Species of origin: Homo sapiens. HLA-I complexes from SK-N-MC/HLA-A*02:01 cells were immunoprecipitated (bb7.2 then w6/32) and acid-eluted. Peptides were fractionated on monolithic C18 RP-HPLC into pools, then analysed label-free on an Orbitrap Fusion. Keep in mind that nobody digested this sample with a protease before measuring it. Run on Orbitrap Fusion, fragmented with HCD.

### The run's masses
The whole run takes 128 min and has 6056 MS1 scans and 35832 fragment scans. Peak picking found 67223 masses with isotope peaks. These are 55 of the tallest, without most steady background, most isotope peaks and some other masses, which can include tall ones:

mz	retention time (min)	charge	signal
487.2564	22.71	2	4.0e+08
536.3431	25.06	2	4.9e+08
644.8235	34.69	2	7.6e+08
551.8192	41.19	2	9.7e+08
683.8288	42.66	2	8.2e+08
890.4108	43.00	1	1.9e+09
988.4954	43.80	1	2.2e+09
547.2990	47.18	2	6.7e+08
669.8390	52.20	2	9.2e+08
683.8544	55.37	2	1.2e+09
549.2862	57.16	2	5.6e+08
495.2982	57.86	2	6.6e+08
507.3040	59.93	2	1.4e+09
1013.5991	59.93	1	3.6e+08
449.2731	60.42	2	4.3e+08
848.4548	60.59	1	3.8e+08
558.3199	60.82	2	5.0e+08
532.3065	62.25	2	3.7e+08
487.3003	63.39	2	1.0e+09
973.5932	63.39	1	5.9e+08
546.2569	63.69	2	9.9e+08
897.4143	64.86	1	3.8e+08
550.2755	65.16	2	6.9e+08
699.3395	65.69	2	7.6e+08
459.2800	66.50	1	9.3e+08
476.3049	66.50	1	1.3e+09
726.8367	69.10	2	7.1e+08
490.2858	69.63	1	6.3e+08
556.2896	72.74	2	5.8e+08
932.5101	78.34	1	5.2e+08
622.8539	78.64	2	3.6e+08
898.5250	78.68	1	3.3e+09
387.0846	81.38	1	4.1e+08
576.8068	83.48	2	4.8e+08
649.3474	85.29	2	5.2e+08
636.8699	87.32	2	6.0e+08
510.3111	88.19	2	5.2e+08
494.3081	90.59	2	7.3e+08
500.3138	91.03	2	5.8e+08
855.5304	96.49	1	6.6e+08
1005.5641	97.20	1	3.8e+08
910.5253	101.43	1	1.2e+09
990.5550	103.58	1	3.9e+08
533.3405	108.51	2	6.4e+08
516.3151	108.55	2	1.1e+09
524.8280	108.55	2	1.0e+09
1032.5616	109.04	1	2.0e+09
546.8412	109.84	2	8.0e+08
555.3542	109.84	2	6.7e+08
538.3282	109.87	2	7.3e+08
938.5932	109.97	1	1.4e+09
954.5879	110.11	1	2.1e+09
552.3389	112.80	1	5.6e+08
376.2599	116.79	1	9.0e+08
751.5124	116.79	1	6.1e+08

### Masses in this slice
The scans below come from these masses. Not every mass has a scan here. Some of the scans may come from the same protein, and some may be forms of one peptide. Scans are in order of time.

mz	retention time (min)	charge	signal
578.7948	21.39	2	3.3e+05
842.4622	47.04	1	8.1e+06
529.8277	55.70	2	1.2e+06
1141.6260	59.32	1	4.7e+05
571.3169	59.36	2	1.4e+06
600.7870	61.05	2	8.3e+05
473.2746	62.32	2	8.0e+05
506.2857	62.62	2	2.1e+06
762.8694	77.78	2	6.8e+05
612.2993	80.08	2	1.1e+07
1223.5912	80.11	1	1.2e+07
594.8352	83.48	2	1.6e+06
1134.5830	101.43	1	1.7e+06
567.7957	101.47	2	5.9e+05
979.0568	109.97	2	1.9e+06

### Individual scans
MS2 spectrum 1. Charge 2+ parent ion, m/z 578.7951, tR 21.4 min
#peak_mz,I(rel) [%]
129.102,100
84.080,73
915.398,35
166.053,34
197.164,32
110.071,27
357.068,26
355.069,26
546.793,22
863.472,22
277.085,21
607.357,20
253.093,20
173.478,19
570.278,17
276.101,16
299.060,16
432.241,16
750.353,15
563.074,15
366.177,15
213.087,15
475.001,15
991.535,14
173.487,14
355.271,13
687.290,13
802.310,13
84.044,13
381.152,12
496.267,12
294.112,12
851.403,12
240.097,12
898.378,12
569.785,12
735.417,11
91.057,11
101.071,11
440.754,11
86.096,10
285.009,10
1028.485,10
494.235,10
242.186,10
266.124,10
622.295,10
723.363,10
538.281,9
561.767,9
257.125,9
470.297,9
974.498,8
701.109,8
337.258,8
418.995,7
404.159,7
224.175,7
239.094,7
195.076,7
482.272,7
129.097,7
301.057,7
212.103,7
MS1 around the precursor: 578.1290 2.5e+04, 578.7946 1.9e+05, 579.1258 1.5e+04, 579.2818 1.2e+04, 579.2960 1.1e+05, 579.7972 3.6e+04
Best candidate: KILDHQQQM[Oxidation]
Certainty: firm, 99%
Interpreted peaks: imm. K-NH3 (84.080), y7 (915.398), y1 (166.053), imm. H (110.071), prec-CH4SO²⁺ (546.793), b7 (863.472), y2-NH3 (277.085), b5 (607.357), prec-NH3²⁺ (570.278), y2-H2O (276.101), b7²⁺ (432.241), internal-LDH (366.177), b8 (991.535), b3 (355.271), y5 (687.290), y6 (802.310), imm. Q-NH3 (84.044), internal-DHQ (381.152), b8²⁺ (496.267), y2 (294.112), y7-CH4SO (851.403), y7-NH3 (898.378), prec-H2O²⁺ (569.785), b6 (735.417), imm. Q (101.071), imm. L/I (86.096), y8 (1028.485), internal-LDHQ (494.235), b2 (242.186), b4 (470.297), b8-NH3 (974.498), b3-H2O (337.258), y3-H2O (404.159), b2-H2O (224.175)

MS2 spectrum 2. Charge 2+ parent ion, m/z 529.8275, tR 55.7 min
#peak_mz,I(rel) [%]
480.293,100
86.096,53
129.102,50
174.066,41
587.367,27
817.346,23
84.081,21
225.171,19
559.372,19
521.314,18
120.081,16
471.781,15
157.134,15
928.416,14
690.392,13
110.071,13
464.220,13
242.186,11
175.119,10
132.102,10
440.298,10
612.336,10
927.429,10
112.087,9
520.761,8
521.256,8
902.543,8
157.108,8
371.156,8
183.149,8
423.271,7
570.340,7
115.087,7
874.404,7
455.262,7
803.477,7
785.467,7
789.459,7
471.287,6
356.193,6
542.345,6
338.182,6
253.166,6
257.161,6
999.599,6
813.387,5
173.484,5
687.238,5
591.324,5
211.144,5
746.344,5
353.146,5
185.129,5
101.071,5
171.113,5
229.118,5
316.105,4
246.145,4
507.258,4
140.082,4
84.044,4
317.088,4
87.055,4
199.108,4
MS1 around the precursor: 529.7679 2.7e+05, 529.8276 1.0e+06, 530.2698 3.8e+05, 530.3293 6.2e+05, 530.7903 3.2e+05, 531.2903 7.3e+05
Best candidate: RLVAFPTRV
Certainty: firm, 99%
Interpreted peaks: imm. L/I (86.096), b5 (587.367), a5 (559.372), prec-NH3²⁺ (521.314), imm. F (120.081), y6 (690.392), b4 (440.298), imm. R-NH3 (112.087), y8 (902.543), b4-NH3 (423.271), b5-NH3 (570.340), y4-NH3 (455.262), b7 (785.467), y7 (789.459), b8²⁺ (471.287), b2-NH3 (253.166), y2-NH3 (257.161)

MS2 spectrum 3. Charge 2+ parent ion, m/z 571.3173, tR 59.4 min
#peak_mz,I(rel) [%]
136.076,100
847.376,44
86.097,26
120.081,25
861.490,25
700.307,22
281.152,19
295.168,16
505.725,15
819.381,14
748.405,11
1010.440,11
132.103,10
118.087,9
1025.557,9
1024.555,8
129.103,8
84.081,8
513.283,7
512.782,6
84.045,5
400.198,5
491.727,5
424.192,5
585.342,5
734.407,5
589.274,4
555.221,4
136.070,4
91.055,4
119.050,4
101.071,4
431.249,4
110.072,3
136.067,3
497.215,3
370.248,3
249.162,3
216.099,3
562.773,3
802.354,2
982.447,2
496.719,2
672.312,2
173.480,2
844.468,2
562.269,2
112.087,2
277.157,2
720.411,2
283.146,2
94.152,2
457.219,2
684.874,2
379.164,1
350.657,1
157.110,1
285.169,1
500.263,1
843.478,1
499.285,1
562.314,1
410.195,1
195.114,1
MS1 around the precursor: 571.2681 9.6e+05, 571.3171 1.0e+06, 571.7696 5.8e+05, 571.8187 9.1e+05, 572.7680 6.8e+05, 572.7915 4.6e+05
Best candidate: KLQSQYLYV
Certainty: firm, 99%
Interpreted peaks: imm. Y (136.076), imm. L/I (86.097), b7 (861.490), y2 (281.152), b6 (748.405), y1 (118.087), b8 iso1 (1025.557), b8 (1024.555), imm. K-NH3 (84.081), b8²⁺ iso1 (513.283), b8²⁺ (512.782), imm. Q-NH3 (84.045), b5 (585.342), imm. Q (101.071), b7²⁺ (431.249), b3 (370.248), internal-YL-CO (249.162), internal-QS (216.099), b7-NH3 (844.468), internal-YL (277.157), a6 (720.411), internal-SQY (379.164), b7-H2O (843.478), prec-H2O²⁺ (562.314)
Likely interfering peptide: RQDGDQFYI (2+, m/z 571.27): y1 (132.103), b2 (285.169), y2 (295.168), b3 (400.198), b4 (457.219), b6 (700.307), b7 (847.376), b8 (1010.440)

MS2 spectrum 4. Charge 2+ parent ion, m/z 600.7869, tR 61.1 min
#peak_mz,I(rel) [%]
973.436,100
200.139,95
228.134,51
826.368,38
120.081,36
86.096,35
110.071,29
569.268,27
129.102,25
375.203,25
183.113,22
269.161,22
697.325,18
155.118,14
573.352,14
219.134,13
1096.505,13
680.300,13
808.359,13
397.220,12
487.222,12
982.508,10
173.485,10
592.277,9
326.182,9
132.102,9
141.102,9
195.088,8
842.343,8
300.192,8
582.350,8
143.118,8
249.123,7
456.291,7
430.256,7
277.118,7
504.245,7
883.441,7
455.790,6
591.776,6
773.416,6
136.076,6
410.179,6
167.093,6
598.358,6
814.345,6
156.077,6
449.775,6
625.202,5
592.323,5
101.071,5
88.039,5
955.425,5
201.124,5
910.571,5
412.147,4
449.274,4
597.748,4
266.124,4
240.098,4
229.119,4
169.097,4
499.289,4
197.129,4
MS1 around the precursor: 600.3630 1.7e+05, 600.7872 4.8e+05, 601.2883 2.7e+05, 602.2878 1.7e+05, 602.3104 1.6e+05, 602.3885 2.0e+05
Best candidate: NLFEQGDAGHL
Certainty: firm, 99%
Interpreted peaks: y9 (973.436), a2 (200.139), b2 (228.134), y8 (826.368), imm. F (120.081), imm. L/I (86.096), imm. H (110.071), y6 (569.268), b3 (375.203), y2 (269.161), y7 (697.325), y7-NH3 (680.300), y8-H2O (808.359), y4 (397.220), y9²⁺ (487.222), prec-NH3²⁺ (592.277), y3 (326.182), y1 (132.102), internal-GH (195.088), internal-FE-CO (249.123), internal-FE (277.118), b4 (504.245), prec-H2O²⁺ (591.776), internal-GH-CO (167.093), imm. Q (101.071), imm. D (88.039), y9-H2O (955.425), internal-AGH (266.124)

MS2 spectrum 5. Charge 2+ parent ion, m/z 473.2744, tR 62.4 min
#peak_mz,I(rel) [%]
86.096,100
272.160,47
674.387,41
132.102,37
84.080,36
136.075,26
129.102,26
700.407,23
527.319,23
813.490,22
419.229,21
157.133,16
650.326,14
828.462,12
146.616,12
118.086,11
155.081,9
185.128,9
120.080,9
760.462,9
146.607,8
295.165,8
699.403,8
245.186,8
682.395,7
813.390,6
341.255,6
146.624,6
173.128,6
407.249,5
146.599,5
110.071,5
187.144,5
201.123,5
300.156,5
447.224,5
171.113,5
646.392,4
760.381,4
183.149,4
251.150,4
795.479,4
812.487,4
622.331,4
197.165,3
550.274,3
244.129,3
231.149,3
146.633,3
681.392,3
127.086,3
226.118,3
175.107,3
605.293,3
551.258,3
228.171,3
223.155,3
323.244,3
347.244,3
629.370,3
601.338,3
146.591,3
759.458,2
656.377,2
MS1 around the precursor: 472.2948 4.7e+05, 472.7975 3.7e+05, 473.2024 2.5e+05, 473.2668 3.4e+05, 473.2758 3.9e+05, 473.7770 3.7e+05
Best candidate: KVIGEFPGV
Certainty: firm, 99%
Interpreted peaks: imm. L/I (86.096), y3 (272.160), b6 (674.387), imm. K-NH3 (84.080), b5 (527.319), y4 (419.229), b8 (828.462), y1 (118.086), internal-PG (155.081), imm. F (120.080), b3 (341.255), internal-IGE (300.156), internal-IGEF (447.224), internal-IG (171.113), a6 (646.392), internal-PG-CO (127.086), y2 (175.107), y6 (605.293), b2 (228.171), b3-H2O (323.244), b6-H2O (656.377)

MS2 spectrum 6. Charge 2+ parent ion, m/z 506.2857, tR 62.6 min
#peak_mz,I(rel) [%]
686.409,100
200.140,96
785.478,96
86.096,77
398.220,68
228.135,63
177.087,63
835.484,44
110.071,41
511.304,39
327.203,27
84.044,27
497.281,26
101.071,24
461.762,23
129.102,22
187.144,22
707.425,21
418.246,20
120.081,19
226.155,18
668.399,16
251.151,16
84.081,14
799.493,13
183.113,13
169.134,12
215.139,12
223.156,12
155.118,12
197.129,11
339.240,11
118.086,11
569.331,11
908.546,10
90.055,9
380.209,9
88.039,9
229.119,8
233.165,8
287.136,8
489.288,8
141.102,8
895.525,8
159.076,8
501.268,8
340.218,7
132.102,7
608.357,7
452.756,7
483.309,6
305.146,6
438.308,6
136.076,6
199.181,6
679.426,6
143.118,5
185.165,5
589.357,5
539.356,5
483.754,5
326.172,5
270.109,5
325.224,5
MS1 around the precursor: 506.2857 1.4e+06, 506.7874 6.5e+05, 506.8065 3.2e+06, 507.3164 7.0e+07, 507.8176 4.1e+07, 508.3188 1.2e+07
Best candidate: FLHIPVQSA
Certainty: firm, 99%
Interpreted peaks: imm. L/I (86.096), b3 (398.220), y2 (177.087), b7 (835.484), imm. H (110.071), b4 (511.304), imm. Q-NH3 (84.044), prec-H2O²⁺ (497.281), imm. Q (101.071), b8²⁺ (461.762), b6 (707.425), b7²⁺ (418.246), imm. F (120.081), y1 (90.055), b3-H2O (380.209), a2 (233.165), y3-H2O (287.136), y2-H2O (159.076), y5 (501.268), b5 (608.357), b8-H2O²⁺ (452.756), a4 (483.309), y3 (305.146), a6 (679.426)

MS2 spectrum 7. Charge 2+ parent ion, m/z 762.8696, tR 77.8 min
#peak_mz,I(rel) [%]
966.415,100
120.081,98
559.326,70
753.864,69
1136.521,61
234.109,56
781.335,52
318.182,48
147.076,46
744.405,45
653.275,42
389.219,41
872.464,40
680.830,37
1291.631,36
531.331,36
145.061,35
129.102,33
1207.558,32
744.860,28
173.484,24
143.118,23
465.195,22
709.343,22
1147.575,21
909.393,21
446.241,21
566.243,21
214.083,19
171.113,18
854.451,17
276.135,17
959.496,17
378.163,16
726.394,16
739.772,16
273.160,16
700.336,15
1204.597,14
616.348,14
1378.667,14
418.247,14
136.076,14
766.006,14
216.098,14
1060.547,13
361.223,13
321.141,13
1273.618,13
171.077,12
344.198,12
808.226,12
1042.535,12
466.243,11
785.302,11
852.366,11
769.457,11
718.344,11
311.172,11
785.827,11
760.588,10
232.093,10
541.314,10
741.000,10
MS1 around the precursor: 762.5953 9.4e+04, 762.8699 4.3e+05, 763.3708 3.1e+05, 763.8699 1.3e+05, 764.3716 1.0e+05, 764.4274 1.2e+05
Best candidate: GLFAGLGGAGASTSGSSGA
Certainty: firm, 99%
Interpreted peaks: y13 (966.415), imm. F (120.081), b6 (559.326), prec-H2O²⁺ (753.864), y15 (1136.521), y3 (234.109), y10 (781.335), b3 (318.182), y2 (147.076), b9 (744.405), y8 (653.275), b4 (389.219), b11 (872.464), b16 (1291.631), a6 (531.331), internal-SG (145.061), y16 (1207.558), a2 (143.118), y6 (465.195), b14 (1147.575), y12 (909.393), b5 (446.241), y7 (566.243), internal-SGS-H2O (214.083), b2 (171.113), b11-H2O (854.451), internal-FAG (276.135), b12 (959.496), y5 (378.163), b9-H2O (726.394), b15 (1204.597), b7 (616.348), b17 (1378.667), a5 (418.247), y3-H2O (216.098), b13 (1060.547), a4 (361.223), y4 (321.141), b16-H2O (1273.618), b13-H2O (1042.535), y11 (852.366), internal-SGS (232.093), b6-H2O (541.314)

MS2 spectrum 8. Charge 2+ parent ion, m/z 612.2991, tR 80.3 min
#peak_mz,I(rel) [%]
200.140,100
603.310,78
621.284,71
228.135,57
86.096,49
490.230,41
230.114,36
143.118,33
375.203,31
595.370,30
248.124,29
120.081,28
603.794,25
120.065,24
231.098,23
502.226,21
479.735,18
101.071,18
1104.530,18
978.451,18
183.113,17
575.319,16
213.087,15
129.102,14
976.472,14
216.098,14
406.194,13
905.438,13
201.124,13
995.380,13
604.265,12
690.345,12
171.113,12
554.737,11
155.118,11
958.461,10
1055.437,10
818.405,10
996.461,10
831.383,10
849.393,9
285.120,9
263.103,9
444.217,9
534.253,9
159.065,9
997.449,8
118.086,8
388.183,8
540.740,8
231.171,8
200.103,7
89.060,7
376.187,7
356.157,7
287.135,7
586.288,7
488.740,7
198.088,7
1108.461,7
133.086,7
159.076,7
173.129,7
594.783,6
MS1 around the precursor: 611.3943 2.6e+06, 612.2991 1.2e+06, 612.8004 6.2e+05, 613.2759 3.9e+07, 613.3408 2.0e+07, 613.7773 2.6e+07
Best candidate: NLFDISQSAQT
Certainty: firm, 99%
Interpreted peaks: a2 (200.140), b5 (603.310), y6 (621.284), b2 (228.135), imm. L/I (86.096), b4 (490.230), y2-H2O (230.114), b3 (375.203), y2 (248.124), imm. F (120.081), y1 (120.065), y2-NH3 (231.098), imm. Q (101.071), b10 (1104.530), y9-H2O (978.451), internal-IS-H2O (183.113), a5 (575.319), b9 (976.472), internal-SQ (216.098), y4 (406.194), b8 (905.438), internal-IS (201.124), b6 (690.345), b9-H2O (958.461), b7 (818.405), y9 (996.461), y8-H2O (831.383), y8 (849.393), internal-FD (263.103), y5 (534.253), y4-H2O (388.183), internal-AQ (200.103), internal-LFD (376.187), internal-QSA (287.135), b5-NH3 (586.288), internal-SQ-H2O (198.088), internal-SA (159.076), internal-IS-CO (173.129)

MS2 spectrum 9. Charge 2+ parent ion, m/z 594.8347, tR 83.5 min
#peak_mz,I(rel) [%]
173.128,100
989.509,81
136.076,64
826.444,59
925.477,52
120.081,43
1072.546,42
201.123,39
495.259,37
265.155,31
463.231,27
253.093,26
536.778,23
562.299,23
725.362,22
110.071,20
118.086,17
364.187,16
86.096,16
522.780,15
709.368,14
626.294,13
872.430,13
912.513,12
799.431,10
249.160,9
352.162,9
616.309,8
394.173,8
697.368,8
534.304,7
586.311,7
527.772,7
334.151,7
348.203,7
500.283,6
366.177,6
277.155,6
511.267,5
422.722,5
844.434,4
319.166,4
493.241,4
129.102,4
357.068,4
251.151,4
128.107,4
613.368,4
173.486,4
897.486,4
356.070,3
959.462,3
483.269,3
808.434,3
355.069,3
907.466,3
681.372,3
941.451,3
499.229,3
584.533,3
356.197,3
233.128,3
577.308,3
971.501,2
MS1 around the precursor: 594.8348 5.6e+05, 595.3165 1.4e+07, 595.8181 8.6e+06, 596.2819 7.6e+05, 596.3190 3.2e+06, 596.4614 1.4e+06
Best candidate: no reliable match
Seems to contain ions of: SIYPLHDVFV (2+, m/z 595.32): y1 (118.086), b2 (201.123), y2 (265.155), b3 (364.187), y5 (616.309), y7 (826.444), b8 (925.477), y8 (989.509), b9 (1072.546)

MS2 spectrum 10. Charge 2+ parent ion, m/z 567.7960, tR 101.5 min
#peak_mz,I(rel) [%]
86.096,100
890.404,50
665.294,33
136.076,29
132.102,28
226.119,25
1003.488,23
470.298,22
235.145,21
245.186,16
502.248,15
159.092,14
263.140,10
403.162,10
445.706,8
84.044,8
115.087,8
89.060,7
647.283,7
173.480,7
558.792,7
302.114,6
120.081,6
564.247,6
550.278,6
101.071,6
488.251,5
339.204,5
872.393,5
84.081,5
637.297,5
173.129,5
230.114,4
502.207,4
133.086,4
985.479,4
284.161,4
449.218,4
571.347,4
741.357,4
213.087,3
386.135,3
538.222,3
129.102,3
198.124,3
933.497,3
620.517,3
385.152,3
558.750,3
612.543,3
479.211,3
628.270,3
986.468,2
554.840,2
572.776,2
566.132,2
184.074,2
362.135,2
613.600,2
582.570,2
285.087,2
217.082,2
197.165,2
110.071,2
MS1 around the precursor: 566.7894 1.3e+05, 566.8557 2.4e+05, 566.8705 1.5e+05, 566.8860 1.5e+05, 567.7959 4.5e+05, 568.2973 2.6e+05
Best candidate: YVWDTPQIL
Certainty: firm, 99%
Interpreted peaks: imm. L/I (86.096), b7 (890.404), b5 (665.294), imm. Y (136.076), y1 (132.102), internal-PQ (226.119), b8 (1003.488), y4 (470.298), a2 (235.145), y2 (245.186), imm. W (159.092), b2 (263.140), internal-WDT (403.162), imm. Q-NH3 (84.044), b5-H2O (647.283), prec-H2O²⁺ (558.792), internal-WD (302.114), b4 (564.247), imm. Q (101.071), internal-PQI (339.204), b7-H2O (872.393), a5 (637.297), b8-H2O (985.479), b3 (449.218), y5 (571.347), internal-PQ-CO (198.124), internal-WDT-H2O (385.152), b8-NH3 (986.468), internal-DT (217.082)

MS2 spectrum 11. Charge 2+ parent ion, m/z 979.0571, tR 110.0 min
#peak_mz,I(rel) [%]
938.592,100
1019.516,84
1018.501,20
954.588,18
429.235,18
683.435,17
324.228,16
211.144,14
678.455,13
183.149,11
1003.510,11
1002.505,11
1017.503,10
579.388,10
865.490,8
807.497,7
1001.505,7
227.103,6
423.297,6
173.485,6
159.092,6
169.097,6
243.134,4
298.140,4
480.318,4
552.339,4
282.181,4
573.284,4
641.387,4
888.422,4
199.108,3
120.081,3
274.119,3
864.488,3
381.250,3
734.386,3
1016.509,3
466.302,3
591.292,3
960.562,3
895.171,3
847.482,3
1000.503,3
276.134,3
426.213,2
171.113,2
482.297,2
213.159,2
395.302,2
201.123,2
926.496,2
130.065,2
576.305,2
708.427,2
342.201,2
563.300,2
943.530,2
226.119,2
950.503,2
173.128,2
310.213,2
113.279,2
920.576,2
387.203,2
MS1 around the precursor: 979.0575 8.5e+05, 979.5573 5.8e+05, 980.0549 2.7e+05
Best candidate: unassigned

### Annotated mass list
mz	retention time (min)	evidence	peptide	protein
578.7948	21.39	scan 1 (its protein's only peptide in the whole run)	KILDHQQQM[Oxidation]	TLN2 (rests on one peptide)
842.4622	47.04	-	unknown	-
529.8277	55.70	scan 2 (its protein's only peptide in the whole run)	RLVAFPTRV	GET1 (rests on one peptide)
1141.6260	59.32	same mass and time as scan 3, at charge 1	KLQSQYLYV	NEB
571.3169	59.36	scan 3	KLQSQYLYV	NEB
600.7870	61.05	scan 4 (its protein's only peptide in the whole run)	NLFEQGDAGHL	CPLANE1 (rests on one peptide)
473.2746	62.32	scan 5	KVIGEFPGV	NEB
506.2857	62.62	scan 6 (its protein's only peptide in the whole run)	FLHIPVQSA	CDKAL1 (rests on one peptide)
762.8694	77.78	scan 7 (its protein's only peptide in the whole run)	GLFAGLGGAGASTSGSSGA	MAGED2 (rests on one peptide)
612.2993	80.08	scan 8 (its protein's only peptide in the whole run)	NLFDISQSAQT	ORC4 (rests on one peptide)
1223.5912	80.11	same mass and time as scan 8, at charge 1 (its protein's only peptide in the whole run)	NLFDISQSAQT	ORC4 (rests on one peptide)
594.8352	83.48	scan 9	unknown	-
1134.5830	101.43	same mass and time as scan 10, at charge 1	YVWDTPQIL	NEB
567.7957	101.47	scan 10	YVWDTPQIL	NEB
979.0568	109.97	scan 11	unknown	-

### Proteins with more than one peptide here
- Scans 3, 5 and 10: 3 peptides of Nebulin (NEB, P20929). These scans cover residues 6211-6219, 6313-6321 and 6890-6898 of its 8525 residues.